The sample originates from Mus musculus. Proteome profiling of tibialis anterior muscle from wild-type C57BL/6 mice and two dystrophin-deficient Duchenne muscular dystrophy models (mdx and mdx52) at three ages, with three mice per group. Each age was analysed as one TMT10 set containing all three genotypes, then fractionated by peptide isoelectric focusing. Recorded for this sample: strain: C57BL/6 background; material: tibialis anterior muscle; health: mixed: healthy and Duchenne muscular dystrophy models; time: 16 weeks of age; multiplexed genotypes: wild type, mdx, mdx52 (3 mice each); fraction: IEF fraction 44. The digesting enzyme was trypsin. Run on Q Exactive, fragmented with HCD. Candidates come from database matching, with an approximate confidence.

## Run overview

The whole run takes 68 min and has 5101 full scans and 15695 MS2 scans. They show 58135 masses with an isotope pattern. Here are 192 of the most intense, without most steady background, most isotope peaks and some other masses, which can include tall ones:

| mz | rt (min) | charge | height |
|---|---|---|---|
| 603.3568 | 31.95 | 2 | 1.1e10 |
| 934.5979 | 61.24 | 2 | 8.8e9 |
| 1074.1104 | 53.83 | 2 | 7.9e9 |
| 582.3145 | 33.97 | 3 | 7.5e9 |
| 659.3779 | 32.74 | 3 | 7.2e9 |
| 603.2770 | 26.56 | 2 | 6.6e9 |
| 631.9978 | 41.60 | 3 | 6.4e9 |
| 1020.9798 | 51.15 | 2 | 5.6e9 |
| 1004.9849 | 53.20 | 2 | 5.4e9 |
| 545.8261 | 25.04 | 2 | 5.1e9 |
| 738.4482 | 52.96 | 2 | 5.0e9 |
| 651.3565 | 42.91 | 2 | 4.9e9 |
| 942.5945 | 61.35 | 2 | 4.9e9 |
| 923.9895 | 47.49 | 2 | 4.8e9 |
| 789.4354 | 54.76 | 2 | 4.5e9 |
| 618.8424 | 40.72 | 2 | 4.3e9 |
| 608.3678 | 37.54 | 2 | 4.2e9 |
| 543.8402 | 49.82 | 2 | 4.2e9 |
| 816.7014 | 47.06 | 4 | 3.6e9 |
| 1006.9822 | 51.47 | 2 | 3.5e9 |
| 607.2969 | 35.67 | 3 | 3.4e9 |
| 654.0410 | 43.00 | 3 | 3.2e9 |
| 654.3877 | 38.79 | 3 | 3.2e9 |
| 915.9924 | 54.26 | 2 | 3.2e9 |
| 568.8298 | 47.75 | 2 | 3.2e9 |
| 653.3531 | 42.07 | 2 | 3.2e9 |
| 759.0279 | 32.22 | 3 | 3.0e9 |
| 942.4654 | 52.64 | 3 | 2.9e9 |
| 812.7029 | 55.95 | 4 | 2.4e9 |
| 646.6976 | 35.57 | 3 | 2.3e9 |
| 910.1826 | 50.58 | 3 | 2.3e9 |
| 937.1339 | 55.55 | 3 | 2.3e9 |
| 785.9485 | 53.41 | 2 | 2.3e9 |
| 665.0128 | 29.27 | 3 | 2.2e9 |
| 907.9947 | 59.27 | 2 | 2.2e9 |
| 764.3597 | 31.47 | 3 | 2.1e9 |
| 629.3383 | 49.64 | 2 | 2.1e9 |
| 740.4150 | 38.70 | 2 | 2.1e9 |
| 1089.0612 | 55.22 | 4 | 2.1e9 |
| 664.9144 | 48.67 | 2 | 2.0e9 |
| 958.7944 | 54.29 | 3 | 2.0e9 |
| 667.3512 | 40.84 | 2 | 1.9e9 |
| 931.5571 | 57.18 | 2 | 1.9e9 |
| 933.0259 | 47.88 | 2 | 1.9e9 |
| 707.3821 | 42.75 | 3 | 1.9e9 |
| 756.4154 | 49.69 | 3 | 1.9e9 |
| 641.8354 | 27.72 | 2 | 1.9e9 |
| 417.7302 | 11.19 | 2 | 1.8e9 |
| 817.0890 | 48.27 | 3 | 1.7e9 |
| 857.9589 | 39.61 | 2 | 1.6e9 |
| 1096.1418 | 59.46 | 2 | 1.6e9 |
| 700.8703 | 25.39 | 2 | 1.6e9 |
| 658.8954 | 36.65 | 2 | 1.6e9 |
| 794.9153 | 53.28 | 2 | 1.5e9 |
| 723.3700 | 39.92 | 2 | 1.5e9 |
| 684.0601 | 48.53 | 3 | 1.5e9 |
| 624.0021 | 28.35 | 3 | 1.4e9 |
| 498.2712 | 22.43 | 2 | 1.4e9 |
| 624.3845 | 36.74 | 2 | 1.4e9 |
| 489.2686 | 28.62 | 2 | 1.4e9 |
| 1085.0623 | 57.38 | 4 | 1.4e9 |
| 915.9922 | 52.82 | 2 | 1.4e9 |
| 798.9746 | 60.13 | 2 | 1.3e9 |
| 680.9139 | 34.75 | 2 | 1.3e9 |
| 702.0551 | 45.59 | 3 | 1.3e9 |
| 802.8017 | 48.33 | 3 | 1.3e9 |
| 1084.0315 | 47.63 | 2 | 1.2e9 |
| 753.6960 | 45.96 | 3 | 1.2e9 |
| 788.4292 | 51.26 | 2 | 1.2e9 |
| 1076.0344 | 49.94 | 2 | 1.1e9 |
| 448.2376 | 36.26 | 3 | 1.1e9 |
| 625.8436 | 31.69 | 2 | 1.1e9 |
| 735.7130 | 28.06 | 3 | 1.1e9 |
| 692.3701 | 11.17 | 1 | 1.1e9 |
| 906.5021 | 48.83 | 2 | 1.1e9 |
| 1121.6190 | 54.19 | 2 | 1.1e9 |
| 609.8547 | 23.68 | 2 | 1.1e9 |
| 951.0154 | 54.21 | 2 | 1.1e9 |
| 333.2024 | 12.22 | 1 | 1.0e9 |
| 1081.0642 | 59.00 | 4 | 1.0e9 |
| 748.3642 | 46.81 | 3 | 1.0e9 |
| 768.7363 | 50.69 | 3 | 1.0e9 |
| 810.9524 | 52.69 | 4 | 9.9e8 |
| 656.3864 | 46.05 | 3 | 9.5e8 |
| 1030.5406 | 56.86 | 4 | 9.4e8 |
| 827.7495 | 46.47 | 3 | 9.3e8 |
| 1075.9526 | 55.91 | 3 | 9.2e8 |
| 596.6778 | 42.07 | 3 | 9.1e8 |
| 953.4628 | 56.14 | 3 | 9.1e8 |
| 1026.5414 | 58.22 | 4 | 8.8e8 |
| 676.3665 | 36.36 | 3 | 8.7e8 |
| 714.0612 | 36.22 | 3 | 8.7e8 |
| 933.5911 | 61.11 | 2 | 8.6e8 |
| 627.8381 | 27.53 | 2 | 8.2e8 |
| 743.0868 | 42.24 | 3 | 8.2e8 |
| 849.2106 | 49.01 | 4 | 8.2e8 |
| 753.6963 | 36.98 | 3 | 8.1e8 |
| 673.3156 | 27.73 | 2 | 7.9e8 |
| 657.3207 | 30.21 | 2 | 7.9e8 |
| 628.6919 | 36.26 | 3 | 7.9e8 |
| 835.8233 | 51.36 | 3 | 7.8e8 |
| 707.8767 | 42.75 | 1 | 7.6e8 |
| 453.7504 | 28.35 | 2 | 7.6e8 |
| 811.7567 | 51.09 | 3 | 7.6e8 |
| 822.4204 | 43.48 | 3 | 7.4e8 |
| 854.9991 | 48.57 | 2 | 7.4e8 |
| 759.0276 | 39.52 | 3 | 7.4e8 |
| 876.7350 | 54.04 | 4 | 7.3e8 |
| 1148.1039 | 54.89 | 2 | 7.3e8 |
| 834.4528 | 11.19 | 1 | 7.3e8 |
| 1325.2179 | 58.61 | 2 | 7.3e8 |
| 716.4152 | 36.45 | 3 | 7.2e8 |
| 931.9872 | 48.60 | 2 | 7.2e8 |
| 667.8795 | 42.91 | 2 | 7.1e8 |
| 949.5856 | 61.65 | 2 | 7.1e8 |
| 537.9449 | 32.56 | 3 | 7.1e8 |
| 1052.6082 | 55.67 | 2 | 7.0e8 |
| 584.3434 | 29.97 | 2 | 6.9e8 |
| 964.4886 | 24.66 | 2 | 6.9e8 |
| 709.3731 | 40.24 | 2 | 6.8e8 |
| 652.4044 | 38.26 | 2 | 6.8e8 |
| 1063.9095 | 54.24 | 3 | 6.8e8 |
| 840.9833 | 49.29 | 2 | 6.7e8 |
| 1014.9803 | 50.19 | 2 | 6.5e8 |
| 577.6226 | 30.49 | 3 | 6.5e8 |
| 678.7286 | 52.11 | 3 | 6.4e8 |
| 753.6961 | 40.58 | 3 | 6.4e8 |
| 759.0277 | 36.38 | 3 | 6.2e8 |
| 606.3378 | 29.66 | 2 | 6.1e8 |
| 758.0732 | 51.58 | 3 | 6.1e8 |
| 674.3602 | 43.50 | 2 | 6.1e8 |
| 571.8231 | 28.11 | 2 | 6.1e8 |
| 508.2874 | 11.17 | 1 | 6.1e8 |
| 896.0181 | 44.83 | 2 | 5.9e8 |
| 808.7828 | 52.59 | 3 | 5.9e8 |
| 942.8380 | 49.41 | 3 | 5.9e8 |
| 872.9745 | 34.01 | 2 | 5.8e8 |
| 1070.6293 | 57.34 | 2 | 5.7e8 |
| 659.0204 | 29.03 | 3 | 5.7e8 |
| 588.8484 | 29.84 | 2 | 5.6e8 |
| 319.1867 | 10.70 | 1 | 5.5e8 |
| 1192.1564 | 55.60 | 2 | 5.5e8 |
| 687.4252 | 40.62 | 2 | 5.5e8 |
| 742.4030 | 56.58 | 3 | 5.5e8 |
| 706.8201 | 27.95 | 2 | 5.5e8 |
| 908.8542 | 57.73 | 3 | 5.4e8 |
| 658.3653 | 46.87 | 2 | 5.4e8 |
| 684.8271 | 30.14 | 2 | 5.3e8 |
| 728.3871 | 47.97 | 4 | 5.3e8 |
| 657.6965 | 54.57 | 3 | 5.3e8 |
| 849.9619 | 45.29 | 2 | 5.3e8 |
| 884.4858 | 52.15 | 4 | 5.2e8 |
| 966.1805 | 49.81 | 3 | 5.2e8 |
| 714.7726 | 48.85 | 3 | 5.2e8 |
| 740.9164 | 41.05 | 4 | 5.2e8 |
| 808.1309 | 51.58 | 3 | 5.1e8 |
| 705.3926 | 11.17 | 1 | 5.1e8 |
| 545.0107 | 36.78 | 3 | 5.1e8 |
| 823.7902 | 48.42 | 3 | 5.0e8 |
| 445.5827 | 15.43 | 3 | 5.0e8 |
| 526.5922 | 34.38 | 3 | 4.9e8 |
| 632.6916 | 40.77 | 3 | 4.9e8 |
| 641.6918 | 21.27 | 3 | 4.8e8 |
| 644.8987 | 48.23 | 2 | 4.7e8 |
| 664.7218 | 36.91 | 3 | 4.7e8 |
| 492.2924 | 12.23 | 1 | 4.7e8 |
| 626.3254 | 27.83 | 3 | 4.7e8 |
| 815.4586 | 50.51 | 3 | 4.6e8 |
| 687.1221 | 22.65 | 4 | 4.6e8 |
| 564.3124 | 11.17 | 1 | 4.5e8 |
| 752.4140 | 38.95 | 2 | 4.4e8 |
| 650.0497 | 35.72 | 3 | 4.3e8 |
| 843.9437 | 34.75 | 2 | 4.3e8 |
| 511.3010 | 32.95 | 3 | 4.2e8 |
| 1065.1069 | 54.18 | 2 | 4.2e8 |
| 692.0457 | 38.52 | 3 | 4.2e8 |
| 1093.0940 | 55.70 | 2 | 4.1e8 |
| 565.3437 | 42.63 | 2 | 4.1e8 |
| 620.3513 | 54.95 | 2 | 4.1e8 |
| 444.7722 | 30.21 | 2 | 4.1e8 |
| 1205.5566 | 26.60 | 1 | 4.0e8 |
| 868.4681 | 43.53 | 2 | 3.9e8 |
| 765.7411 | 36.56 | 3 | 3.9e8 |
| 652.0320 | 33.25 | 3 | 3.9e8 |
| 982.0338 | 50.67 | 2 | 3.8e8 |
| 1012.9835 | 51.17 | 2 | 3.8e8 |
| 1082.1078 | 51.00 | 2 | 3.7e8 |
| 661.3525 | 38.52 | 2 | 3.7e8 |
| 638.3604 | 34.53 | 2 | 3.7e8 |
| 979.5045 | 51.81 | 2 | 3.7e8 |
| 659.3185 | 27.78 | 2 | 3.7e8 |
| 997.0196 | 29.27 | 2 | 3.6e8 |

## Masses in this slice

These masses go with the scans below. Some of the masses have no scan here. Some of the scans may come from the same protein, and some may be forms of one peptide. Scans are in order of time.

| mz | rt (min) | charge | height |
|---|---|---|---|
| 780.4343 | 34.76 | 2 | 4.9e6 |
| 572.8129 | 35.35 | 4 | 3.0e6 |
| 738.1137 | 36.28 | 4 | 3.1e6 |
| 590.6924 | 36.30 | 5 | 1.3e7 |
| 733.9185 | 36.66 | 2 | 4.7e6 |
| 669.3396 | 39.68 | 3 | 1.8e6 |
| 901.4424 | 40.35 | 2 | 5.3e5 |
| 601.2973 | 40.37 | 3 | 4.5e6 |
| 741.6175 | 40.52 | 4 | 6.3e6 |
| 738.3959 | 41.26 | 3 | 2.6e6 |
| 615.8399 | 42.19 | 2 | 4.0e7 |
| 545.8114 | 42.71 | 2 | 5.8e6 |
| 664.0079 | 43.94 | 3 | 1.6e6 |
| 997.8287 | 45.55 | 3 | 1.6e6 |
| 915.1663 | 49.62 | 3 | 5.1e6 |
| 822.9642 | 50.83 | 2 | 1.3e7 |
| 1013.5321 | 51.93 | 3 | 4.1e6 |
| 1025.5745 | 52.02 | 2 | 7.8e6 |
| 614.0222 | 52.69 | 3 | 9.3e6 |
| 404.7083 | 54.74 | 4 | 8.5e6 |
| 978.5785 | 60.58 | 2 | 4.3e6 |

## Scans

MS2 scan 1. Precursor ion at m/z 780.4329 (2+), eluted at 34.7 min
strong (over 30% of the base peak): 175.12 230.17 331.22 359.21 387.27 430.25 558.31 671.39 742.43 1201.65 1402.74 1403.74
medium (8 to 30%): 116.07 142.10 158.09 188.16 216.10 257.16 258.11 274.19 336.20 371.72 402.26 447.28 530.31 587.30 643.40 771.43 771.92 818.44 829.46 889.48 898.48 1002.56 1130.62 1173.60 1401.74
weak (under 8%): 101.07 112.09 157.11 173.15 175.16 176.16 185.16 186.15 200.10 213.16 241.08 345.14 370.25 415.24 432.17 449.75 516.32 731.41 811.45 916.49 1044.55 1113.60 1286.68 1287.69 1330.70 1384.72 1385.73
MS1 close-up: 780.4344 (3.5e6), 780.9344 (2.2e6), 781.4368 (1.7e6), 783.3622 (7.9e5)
What each peak is: 101.07 immonium Q, 112.09 immonium R-NH3, 157.11 y1-H2O, 158.09 y1-NH3, 175.12 y1, 185.16 int. IV-CO, 200.10 int. AQ, 213.16 int. IV, 216.10 int. SQ, 230.17 tag ion, 257.16 y2-NH3, 258.11 int. QE, 274.19 y2, 331.22 a1, 345.14 int. SQE, 359.21 b1, 370.25 y3-NH3, 387.27 y3, 402.26 a2, 430.25 b2, 432.17 int. SSQE, 516.32 y4, 530.31 a3, 558.31 b3, 643.40 a4, 671.39 b4, 731.41 y6, 742.43 b5, 771.43 p-H2O²⁺, 771.92 p-NH3²⁺, 811.45 b6-H2O, 818.44 y7, 829.46 b6, 889.48 y8, 898.48 b7-H2O, 916.49 b7, 1002.56 y9, 1044.55 b8, 1113.60 y10-NH3, 1130.62 y10, 1173.60 b9, 1201.65 y11, 1286.68 b10, 1287.69 b10 13C
Best match: [+229.1629]-EAQLASSQEIVR (confidence 99%)

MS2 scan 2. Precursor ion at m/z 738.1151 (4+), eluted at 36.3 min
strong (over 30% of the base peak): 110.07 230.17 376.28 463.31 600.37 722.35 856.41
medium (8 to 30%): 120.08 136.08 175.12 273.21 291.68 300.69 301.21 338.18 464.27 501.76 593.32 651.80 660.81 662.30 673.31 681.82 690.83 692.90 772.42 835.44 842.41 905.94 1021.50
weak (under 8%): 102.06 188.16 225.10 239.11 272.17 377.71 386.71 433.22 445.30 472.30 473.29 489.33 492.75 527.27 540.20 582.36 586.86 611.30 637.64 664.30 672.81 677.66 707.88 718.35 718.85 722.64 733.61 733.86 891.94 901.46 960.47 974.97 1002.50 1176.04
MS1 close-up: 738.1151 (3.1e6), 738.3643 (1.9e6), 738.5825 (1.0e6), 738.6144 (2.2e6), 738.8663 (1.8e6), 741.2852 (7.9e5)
What each peak is: 102.06 immonium E, 110.07 immonium H, 120.08 immonium F, 136.08 immonium Y, 225.10 int. HS, 230.17 tag ion, 239.11 int. HT, 273.21 a1, 291.68 y3-H2O²⁺, 300.69 y3²⁺, 301.21 b1, 338.18 int. VHT, 376.28 y1, 377.71 y5-H2O²⁺, 386.71 y5²⁺, 433.22 int. ERF, 445.30 y2-H2O, 463.31 y2, 464.27 b2, 492.75 y7-H2O²⁺, 501.76 y7²⁺, 582.36 y3-H2O, 593.32 b3, 600.37 y3, 718.35 b10²⁺, 718.85 b10²⁺ 13C, 722.35 b4, 733.61 p-H2O⁴⁺, 733.86 p-NH3⁴⁺, 772.42 y5, 835.44 b5, 856.41 b12²⁺, 901.46 y6, 905.94 b13²⁺, 1002.50 y7, 1021.50 b7
Best match: [+229.1629]-AYEEIADEERFEVHTEGDHSK[+229.1629] (confidence 99%)

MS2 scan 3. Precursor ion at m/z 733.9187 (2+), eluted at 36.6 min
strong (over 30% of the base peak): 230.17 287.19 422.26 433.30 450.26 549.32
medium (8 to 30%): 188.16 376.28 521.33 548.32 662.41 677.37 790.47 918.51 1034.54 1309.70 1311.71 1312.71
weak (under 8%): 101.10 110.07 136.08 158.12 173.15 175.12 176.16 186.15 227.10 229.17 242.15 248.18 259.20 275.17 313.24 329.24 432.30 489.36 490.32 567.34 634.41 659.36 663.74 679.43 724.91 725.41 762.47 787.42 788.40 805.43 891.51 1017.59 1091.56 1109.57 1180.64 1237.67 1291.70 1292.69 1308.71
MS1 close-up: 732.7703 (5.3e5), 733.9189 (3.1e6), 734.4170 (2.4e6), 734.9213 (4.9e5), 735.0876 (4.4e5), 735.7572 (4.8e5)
What each peak is: 136.08 immonium Y, 230.17 tag ion, 242.15 int. LQ, 259.20 a1, 287.19 b1, 376.28 y1, 422.26 a2, 433.30 y2, 450.26 b2, 521.33 a3, 548.32 y3, 549.32 b3, 634.41 a4, 659.36 y4-H2O, 662.41 b4, 677.37 y4, 724.91 p-H2O²⁺, 725.41 p-NH3²⁺, 762.47 a5, 787.42 y5-H2O, 788.40 y5-NH3, 790.47 b5, 805.43 y5, 918.51 y6, 1034.54 b7, 1091.56 b8, 1180.64 y8
Best match: [+229.1629]-GYVLQEDGK[+229.1629] (confidence 99%)

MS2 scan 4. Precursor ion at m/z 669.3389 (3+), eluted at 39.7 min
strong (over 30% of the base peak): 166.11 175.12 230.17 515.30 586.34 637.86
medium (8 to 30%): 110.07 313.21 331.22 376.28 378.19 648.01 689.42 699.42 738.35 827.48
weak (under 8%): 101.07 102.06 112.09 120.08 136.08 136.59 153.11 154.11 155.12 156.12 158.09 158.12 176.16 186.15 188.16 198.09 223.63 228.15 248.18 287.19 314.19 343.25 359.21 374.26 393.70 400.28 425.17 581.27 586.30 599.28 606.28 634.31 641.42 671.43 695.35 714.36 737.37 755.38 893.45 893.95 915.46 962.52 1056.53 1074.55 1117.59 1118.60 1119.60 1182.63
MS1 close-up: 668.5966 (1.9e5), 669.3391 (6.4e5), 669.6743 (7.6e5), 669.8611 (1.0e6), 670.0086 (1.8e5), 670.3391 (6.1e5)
What each peak is: 101.07 immonium Q, 102.06 immonium E, 112.09 immonium R-NH3, 158.09 y1-NH3, 166.11 y2²⁺, 175.12 y1, 223.63 y3²⁺, 230.17 tag ion, 287.19 b1, 313.21 y2-H2O, 314.19 y2-NH3, 331.22 y2, 400.28 b2, 515.30 b3, 586.34 b4, 648.01 p-CH4SO³⁺, 671.43 a5, 699.42 b5, 755.38 y6-CH4SO, 827.48 b6, 1056.53 b8-H2O, 1074.55 b8
Best match: [+229.1629]-GLDAIQC[+57.0215]SLPM[+15.9949]EDRR (confidence 99%)

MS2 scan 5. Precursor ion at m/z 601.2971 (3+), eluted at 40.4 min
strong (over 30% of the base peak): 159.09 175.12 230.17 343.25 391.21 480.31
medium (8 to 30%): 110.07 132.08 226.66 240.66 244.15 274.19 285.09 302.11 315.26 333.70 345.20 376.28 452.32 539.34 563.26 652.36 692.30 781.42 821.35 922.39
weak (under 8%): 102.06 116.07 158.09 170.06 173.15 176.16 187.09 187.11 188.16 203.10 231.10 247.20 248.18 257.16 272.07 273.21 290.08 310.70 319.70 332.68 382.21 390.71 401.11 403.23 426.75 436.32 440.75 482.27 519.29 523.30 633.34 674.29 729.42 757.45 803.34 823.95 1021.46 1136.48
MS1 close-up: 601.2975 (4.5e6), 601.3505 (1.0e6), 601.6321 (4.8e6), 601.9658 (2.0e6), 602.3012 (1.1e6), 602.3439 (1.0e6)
What each peak is: 102.06 immonium E, 110.07 immonium H, 158.09 y1-NH3, 159.09 immonium W, 175.12 y1, 203.10 int. TE-CO, 230.17 tag ion, 231.10 int. TE, 240.66 b2²⁺, 257.16 y2-NH3, 272.07 int. EC[+57.0215]-H2O, 274.19 y2, 290.08 int. EC[+57.0215], 302.11 int. WD, 315.26 a1, 333.70 b3²⁺, 343.25 b1, 382.21 b4-H2O²⁺, 391.21 b4²⁺, 403.23 y3, 440.75 b5²⁺, 452.32 a2, 480.31 b2, 482.27 b6-H2O²⁺, 563.26 y4, 674.29 y5-H2O, 692.30 y5, 781.42 b4, 803.34 y6-H2O, 821.35 y6, 922.39 y7, 1021.46 y8, 1136.48 y9
Best match: [+229.1629]-LHWDVTEEC[+57.0215]EVR (confidence 99%)

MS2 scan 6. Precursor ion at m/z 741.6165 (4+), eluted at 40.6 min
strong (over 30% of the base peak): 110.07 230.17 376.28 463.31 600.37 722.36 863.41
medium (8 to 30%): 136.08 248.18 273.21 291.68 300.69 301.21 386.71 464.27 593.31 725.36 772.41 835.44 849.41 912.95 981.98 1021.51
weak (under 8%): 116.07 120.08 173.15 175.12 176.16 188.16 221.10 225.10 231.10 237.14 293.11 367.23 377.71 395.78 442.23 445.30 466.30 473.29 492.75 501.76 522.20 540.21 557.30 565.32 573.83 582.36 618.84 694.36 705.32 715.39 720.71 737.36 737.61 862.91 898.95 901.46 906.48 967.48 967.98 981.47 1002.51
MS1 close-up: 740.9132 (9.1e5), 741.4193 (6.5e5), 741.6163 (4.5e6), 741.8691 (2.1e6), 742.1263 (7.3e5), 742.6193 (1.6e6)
What each peak is: 110.07 immonium H, 120.08 immonium F, 136.08 immonium Y, 225.10 int. HS, 230.17 tag ion, 231.10 int. TE, 237.14 int. VH, 273.21 a1, 291.68 y3-H2O²⁺, 293.11 int. YE, 300.69 y3²⁺, 301.21 b1, 376.28 y1, 377.71 y5-H2O²⁺, 386.71 y5²⁺, 442.23 y6-H2O²⁺, 445.30 y2-H2O, 463.31 y2, 464.27 b2, 492.75 y7-H2O²⁺, 501.76 y7²⁺, 565.32 a3, 582.36 y3-H2O, 593.31 b3, 600.37 y3, 694.36 a4, 715.39 y4, 722.36 b4, 725.36 b10²⁺, 737.36 p-NH3⁴⁺, 737.61 p-NH3⁴⁺ 13C, 772.41 y5, 835.44 b5, 863.41 b12²⁺, 901.46 y6, 906.48 b6, 912.95 b13²⁺, 981.47 b14²⁺, 981.98 b14²⁺ 13C, 1002.51 y7, 1021.51 b7
Best match: [+229.1629]-AYEEIADE[+14.0157]ERFEVHTEGDHSK[+229.1629] (confidence 40%) / [+229.1629]-AYEEIADEE[+14.0157]RFEVHTEGDHSK[+229.1629] (confidence 40%) / [+229.1629]-AYEEIADEER[+14.0157]FEVHTEGDHSK[+229.1629] (confidence 10%) / [+229.1629]-AYEEIADEERFE[+14.0157]VHTEGDHSK[+229.1629] (confidence 5%)
Localization is not certain.

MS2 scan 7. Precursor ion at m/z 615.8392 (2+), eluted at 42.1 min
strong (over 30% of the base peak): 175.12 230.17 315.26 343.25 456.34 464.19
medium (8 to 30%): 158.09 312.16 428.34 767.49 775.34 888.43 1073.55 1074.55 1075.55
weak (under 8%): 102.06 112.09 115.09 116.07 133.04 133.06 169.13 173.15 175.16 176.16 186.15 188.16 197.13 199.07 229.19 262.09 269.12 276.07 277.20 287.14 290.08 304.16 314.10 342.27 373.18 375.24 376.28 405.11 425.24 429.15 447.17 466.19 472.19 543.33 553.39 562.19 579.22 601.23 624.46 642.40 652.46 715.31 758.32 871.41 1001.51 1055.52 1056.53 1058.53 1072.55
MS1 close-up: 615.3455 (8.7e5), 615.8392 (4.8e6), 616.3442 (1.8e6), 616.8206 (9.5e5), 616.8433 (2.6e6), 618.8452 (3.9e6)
What each peak is: 102.06 immonium E, 112.09 immonium R-NH3, 133.04 immonium C(cam), 158.09 y1-NH3, 169.13 int. PV-CO, 175.12 y1, 197.13 int. PV, 230.17 tag ion, 262.09 int. C[+57.0215]E-CO, 276.07 int. DC[+57.0215], 287.14 y2-NH3, 290.08 int. C[+57.0215]E, 304.16 y2, 312.16 int. PVD, 315.26 a1, 343.25 b1, 405.11 int. DC[+57.0215]E, 425.24 int. LPVD, 428.34 a2, 447.17 y3-NH3, 456.34 b2, 464.19 y3, 472.19 int. PVDC[+57.0215], 553.39 b3, 562.19 y4-NH3, 579.22 y4, 601.23 int. PVDC[+57.0215]E, 624.46 a4, 652.46 b4, 758.32 y6-NH3, 767.49 b5, 775.34 y6, 871.41 y7-NH3, 888.43 y7
Best match: [+229.1629]-LLPVDC[+57.0215]ER (confidence 99%)

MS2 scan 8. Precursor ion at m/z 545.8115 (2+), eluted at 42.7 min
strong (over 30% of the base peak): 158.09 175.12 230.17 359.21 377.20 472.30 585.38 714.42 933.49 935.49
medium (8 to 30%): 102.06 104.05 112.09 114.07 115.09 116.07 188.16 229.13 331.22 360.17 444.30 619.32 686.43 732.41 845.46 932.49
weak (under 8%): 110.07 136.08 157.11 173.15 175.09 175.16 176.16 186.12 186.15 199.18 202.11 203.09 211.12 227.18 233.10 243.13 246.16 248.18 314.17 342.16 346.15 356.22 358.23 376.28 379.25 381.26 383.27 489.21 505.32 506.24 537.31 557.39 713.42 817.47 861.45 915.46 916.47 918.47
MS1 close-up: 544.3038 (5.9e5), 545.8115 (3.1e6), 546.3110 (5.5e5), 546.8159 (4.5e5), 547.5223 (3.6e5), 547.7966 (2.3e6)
What each peak is: 102.06 immonium E, 104.05 immonium M, 112.09 immonium R-NH3, 157.11 y1-H2O, 158.09 y1-NH3, 175.09 int. MA-CO, 175.12 y1, 199.18 int. LL-CO, 203.09 int. MA, 227.18 int. LL, 229.13 y2-NH3, 230.17 tag ion, 243.13 int. LE, 246.16 y2, 331.22 a1, 356.22 int. LLE, 359.21 b1, 360.17 y3-NH3, 377.20 y3, 444.30 a2, 472.30 b2, 489.21 y4-NH3, 506.24 y4, 557.39 a3, 585.38 b3, 619.32 y5, 686.43 a4, 714.42 b4, 732.41 y6, 817.47 a5, 845.46 b5
Best match: [+229.1629]-ELLEMAR (confidence 99%)

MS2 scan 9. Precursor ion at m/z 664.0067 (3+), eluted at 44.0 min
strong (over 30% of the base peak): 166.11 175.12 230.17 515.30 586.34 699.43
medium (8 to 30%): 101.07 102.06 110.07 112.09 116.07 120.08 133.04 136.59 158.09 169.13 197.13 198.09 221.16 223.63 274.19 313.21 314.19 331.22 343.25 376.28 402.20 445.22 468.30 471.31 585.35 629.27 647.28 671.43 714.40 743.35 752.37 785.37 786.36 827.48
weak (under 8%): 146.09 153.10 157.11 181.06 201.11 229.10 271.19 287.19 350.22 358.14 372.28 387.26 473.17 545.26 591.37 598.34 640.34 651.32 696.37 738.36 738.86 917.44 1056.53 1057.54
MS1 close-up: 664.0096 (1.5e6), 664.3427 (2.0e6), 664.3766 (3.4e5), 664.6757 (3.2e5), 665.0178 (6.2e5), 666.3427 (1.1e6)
Against scan 4, the neutral mass is about 16.00 Da lighter. Recurring here: scan 4's b3, b4, b5, b6, y1, y2, y2²⁺ and y3²⁺.
What each peak is: 101.07 immonium Q, 102.06 immonium E, 112.09 immonium R-NH3, 133.04 immonium C(cam), 157.11 y1-H2O, 158.09 y1-NH3, 166.11 y2²⁺, 175.12 y1, 201.11 int. PM-CO, 223.63 y3²⁺, 229.10 int. PM, 230.17 tag ion, 287.19 b1, 313.21 y2-H2O, 314.19 y2-NH3, 331.22 y2, 358.14 int. PME, 372.28 a2, 402.20 y6²⁺, 473.17 int. PMED, 515.30 b3, 586.34 b4, 629.27 int. PMEDR, 671.43 a5, 699.43 b5, 738.36 y12²⁺, 738.86 y12²⁺ 13C, 785.37 y6-H2O, 786.36 y6-NH3, 827.48 b6, 1056.53 b8-H2O, 1057.54 b8-H2O 13C
Best match: [+229.1629]-GLDAIQC[+57.0215]SLPMEDRR (confidence 99%)

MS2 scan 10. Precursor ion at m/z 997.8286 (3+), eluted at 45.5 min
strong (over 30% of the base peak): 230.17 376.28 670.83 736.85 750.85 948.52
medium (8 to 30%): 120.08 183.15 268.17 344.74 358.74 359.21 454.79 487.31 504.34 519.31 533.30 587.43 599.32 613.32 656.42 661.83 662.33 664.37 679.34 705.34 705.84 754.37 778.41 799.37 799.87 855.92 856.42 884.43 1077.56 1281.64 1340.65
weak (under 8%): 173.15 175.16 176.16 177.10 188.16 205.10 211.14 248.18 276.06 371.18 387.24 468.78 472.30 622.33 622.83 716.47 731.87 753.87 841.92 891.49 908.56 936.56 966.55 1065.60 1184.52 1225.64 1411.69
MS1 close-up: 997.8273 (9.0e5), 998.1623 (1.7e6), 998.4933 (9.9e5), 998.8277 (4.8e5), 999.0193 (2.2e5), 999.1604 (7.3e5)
What each peak is: 120.08 immonium F, 177.10 int. GF-CO, 183.15 int. PL-CO, 205.10 int. GF, 211.14 int. PL, 230.17 tag ion, 268.17 int. PLG, 276.06 int. C[+57.0215]D, 358.74 b2²⁺, 371.18 int. C[+57.0215]PL, 376.28 y1, 468.78 b4²⁺, 487.31 y2-NH3, 504.34 y2, 533.30 b5²⁺, 587.43 b1, 613.32 b6²⁺, 661.83 b7-H2O²⁺, 662.33 b7-H2O²⁺ 13C, 664.37 y3, 670.83 b7²⁺, 716.47 b2, 750.85 b8²⁺, 778.41 y4, 799.37 b9²⁺, 799.87 b9²⁺ 13C, 855.92 b10²⁺, 856.42 b10²⁺ 13C, 884.43 b11²⁺, 891.49 y5, 908.56 a4, 936.56 b4, 948.52 y6, 1065.60 b5, 1077.56 y7, 1225.64 b6, 1281.64 y9, 1340.65 b7
Best match: [+229.1629]-K[+229.1629]EGYEC[+57.0215]DC[+57.0215]PLGFEGLNC[+57.0215]QK[+229.1629] (confidence 99%)

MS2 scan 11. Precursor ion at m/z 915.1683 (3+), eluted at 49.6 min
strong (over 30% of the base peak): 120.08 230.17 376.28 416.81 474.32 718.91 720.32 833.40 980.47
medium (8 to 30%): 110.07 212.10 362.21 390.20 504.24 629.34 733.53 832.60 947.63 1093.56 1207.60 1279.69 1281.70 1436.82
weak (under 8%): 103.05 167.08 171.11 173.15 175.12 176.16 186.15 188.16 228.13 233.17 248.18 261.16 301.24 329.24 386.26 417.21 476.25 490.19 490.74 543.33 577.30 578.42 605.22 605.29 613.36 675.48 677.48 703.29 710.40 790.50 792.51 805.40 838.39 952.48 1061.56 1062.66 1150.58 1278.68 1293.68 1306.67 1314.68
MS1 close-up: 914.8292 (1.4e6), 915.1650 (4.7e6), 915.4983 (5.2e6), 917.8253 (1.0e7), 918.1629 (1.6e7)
What each peak is: 120.08 immonium F, 171.11 int. IG, 212.10 int. PN, 228.13 int. IGG, 230.17 tag ion, 233.17 int. IF-CO, 261.16 int. IF, 362.21 a1, 376.28 y1, 390.20 b1, 416.81 y3²⁺, 474.32 y4²⁺, 476.25 a2, 490.19 int. PNYD, 504.24 b2, 577.30 a3, 605.22 int. PNYDD, 605.29 b3, 613.36 y6²⁺, 703.29 b4-NH3, 710.40 y8-NH3²⁺, 718.91 y8²⁺, 720.32 b4, 733.53 y2, 805.40 a5, 832.60 y3, 833.40 b5, 947.63 y4, 952.48 a6, 980.47 b6, 1062.66 y5, 1093.56 b7, 1150.58 b8, 1207.60 b9, 1278.68 a10, 1279.69 a10 13C, 1306.67 b10, 1436.82 y8
Best match: [+229.1629]-C[+57.0215]NTDIFIGGVPNYDDVK[+229.1629]K[+229.1629] as its M+1 isotope (confidence 99%)

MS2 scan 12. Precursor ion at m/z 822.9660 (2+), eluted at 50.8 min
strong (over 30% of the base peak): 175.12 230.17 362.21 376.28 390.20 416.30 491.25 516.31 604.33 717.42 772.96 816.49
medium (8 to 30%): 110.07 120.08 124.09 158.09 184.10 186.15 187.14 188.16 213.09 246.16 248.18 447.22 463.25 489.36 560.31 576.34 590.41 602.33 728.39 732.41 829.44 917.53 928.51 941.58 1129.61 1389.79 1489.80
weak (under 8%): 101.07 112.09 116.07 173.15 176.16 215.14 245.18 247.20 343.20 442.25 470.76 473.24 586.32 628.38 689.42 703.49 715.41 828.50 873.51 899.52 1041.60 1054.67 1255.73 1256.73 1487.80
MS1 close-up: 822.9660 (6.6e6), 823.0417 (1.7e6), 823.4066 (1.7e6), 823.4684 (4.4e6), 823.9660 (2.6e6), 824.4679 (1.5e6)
What each peak is: 112.09 immonium R-NH3, 158.09 y1-NH3, 175.12 y1, 187.14 int. TL-CO, 213.09 int. PD, 215.14 int. TL, 230.17 tag ion, 362.21 a1, 390.20 b1, 463.25 a2, 473.24 b2-H2O, 491.25 b2, 516.31 y3, 576.34 a3, 586.32 b3-H2O, 604.33 b3, 689.42 a4, 717.42 b4, 728.39 y5, 816.49 b5, 829.44 y6, 899.52 b6-H2O, 917.53 b6, 928.51 y7, 1041.60 y8, 1129.61 b8, 1255.73 y10, 1256.73 y10 13C
Best match: [+229.1629]-C[+57.0215]TLLVTPDLK[+100.0160]R (confidence 90%)

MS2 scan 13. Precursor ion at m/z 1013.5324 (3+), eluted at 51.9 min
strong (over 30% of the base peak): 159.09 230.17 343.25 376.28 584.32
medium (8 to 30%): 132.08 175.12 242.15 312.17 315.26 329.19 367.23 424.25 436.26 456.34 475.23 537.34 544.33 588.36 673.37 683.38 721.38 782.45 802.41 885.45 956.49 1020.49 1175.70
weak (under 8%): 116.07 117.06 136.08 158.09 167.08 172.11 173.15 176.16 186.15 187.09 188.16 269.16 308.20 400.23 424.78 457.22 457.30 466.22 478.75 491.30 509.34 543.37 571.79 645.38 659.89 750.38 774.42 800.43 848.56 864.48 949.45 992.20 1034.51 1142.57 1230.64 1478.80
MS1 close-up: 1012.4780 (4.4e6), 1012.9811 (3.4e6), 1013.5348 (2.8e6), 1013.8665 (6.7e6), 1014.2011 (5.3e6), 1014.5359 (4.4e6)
What each peak is: 159.09 immonium W, 230.17 tag ion, 315.26 a1, 343.25 b1, 376.28 y1, 424.78 y3²⁺, 457.30 b3, 491.30 y2, 544.33 b4, 588.36 y6²⁺, 645.38 a5, 659.89 y7²⁺, 673.37 b5, 774.42 a6, 800.43 int. PTEK[+229.1629]D, 802.41 b6, 848.56 y3, 885.45 b7-CH4SO, 949.45 b7, 956.49 b8-CH4SO, 992.20 p-CH4SO³⁺, 1020.49 b8, 1142.57 b9-CH4SO, 1175.70 y6, 1478.80 y8
Best match: [+229.1629]-IGGSEEM[+15.9949]AWLQIC[+57.0215]E[+14.0157]PTEK[+229.1629]DK[+229.1629] (confidence 90%)

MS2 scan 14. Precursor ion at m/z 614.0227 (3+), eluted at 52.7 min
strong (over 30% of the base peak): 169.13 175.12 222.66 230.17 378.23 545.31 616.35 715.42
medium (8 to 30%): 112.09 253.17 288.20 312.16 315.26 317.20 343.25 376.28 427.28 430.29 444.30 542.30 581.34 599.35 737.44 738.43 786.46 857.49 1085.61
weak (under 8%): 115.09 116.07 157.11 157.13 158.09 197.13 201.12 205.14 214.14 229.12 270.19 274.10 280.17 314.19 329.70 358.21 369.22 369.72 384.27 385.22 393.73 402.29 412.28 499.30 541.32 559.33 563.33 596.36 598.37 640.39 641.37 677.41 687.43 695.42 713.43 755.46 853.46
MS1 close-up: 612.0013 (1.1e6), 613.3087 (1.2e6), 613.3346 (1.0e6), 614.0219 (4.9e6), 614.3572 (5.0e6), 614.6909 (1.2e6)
What each peak is: 112.09 immonium R-NH3, 157.11 y1-H2O, 158.09 y1-NH3, 169.13 int. PV-CO, 175.12 y1, 197.13 int. PV, 201.12 int. LD-CO, 214.14 y3-NH3²⁺, 222.66 y3²⁺, 229.12 int. LD, 230.17 tag ion, 270.19 int. LR, 274.10 int. SDA, 280.17 y4²⁺, 312.16 int. DPV, 314.19 y2-NH3, 315.26 a1, 329.70 y5²⁺, 343.25 b1, 369.22 y6-H2O²⁺, 369.72 y6-NH3²⁺, 378.23 y6²⁺, 385.22 int. DLR, 402.29 a2, 412.28 b2-H2O, 427.28 y3-NH3, 430.29 b2, 444.30 y3, 541.32 y4-H2O, 542.30 y4-NH3, 545.31 b3, 559.33 y4, 581.34 int. PVDLR, 616.35 b4, 640.39 y5-H2O, 641.37 y5-NH3, 687.43 a5, 715.42 b5, 737.44 y6-H2O, 738.43 y6-NH3, 755.46 y6, 786.46 b6, 853.46 y7-NH3, 857.49 b7, 1085.61 b9
Best match: [+229.1629]-ISDAVAALDPVDLRR (confidence 99%)

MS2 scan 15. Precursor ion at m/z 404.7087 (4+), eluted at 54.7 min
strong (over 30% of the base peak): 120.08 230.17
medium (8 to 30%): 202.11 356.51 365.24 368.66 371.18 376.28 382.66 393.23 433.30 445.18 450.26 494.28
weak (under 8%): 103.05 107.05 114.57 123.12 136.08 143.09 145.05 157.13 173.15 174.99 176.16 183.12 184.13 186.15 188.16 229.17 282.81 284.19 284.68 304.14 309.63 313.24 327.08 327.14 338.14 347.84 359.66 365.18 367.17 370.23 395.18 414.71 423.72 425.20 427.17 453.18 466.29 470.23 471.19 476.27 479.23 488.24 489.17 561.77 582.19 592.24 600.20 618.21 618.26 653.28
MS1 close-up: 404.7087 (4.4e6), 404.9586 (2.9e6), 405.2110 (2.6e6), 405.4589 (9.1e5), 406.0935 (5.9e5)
What each peak is: 120.08 immonium F, 136.08 immonium Y, 230.17 tag ion, 365.24 a1, 367.17 y4²⁺, 376.28 y1, 393.23 b1, 414.71 y5-H2O²⁺, 423.72 y5²⁺, 433.30 y2, 466.29 a2, 476.27 b2-H2O, 479.23 y6-H2O²⁺, 488.24 y6²⁺, 494.28 b2, 561.77 y7²⁺
Best match: [+229.1629]-YTFEIFDGK[+229.1629], carrying a calcium ion in place of two protons (+37.947 Da) at an undetermined site (confidence 90%)

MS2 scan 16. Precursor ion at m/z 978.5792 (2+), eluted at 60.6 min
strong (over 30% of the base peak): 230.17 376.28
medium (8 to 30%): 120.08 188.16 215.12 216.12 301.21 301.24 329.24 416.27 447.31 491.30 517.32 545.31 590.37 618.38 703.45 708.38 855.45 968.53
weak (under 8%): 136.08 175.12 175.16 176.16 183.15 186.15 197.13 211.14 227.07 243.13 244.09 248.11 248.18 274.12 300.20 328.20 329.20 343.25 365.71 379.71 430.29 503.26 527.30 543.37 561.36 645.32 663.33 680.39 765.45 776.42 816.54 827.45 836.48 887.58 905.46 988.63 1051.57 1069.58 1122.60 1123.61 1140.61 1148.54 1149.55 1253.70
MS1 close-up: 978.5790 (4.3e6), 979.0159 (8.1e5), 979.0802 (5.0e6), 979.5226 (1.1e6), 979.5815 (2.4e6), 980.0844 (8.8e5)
What each peak is: 120.08 immonium F, 136.08 immonium Y, 230.17 tag ion, 301.24 a1, 329.24 b1, 376.28 y1, 416.27 b2, 491.30 y2, 517.32 a3, 527.30 b3-H2O, 545.31 b3, 590.37 y3, 680.39 a4, 703.45 y4, 708.38 b4, 816.54 y5, 827.45 a5, 855.45 b5, 887.58 y6, 968.53 b6, 988.63 y7, 1051.57 b7-H2O, 1069.58 b7, 1122.60 b8-H2O, 1123.61 b8-H2O 13C, 1140.61 b8, 1253.70 b9
Best match: [+229.1629]-VSEYFLTALIVDK[+229.1629] (confidence 99%)

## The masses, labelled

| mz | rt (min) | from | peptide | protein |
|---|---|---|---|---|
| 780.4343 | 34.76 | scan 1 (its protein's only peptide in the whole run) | [+229.1629]-EAQLASSQEIVR | Rad50 (rests on one peptide) |
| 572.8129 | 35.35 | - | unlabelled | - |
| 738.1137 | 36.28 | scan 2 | [+229.1629]-AYEEIADEERFEVHTEGDHSK[+229.1629] | Myom2 |
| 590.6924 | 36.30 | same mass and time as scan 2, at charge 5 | [+229.1629]-AYEEIADEERFEVHTEGDHSK[+229.1629] | Myom2 |
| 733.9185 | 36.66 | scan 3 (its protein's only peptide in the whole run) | [+229.1629]-GYVLQEDGK[+229.1629] | Fbn2 (rests on one peptide) |
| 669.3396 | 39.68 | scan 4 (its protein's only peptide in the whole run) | [+229.1629]-GLDAIQC[+57.0215]SLPM[+15.9949]EDRR | Lrrc38 (rests on one peptide) |
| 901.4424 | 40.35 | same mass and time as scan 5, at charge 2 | [+229.1629]-LHWDVTEEC[+57.0215]EVR | Myom2 |
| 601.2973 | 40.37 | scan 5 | [+229.1629]-LHWDVTEEC[+57.0215]EVR | Myom2 |
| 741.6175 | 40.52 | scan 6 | [+229.1629]-AYEEIADE[+14.0157]ERFEVHTEGDHSK[+229.1629] (site uncertain) | Myom2 |
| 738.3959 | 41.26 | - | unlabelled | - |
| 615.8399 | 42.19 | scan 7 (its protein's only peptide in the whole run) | [+229.1629]-LLPVDC[+57.0215]ER | Lemd2 (rests on one peptide) |
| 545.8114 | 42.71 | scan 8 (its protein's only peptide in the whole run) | [+229.1629]-ELLEMAR | Irf3 (rests on one peptide) |
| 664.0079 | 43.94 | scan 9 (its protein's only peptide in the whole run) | [+229.1629]-GLDAIQC[+57.0215]SLPMEDRR | Lrrc38 (rests on one peptide) |
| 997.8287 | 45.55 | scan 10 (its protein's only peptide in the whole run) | [+229.1629]-K[+229.1629]EGYEC[+57.0215]DC[+57.0215]PLGFEGLNC[+57.0215]QK[+229.1629] | Egflam (rests on one peptide) |
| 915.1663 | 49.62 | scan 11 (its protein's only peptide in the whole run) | [+229.1629]-C[+57.0215]NTDIFIGGVPNYDDVK[+229.1629]K[+229.1629] as its M+1 isotope | Egflam (rests on one peptide) |
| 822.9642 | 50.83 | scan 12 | [+229.1629]-C[+57.0215]TLLVTPDLK[+100.0160]R | Myom2 |
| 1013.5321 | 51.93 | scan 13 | [+229.1629]-IGGSEEM[+15.9949]AWLQIC[+57.0215]E[+14.0157]PTEK[+229.1629]DK[+229.1629] | Myom2 |
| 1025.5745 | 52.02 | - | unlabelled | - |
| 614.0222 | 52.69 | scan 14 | [+229.1629]-ISDAVAALDPVDLRR | Myom2 |
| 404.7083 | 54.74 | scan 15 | [+229.1629]-YTFEIFDGK[+229.1629], carrying a calcium ion in place of two protons (+37.947 Da) at an undetermined site | Myom2 |
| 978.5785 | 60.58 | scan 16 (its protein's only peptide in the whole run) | [+229.1629]-VSEYFLTALIVDK[+229.1629] | Cdh5 (rests on one peptide) |

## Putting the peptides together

- Scans 2, 5, 6, 12, 13, 14 and 15: 6 peptides of Myomesin 2 (Myom2, Q14BI5). These scans cover residues 299-309, 471-485, 946-966, 1136-1147, 1279-1298 and 1301-1309 of its 1463 residues.
- Scans 10 and 11: 2 peptides of Pikachurin (Egflam, Q4VBE4). These scans cover residues 730-747 and 803-821 of its 1017 residues.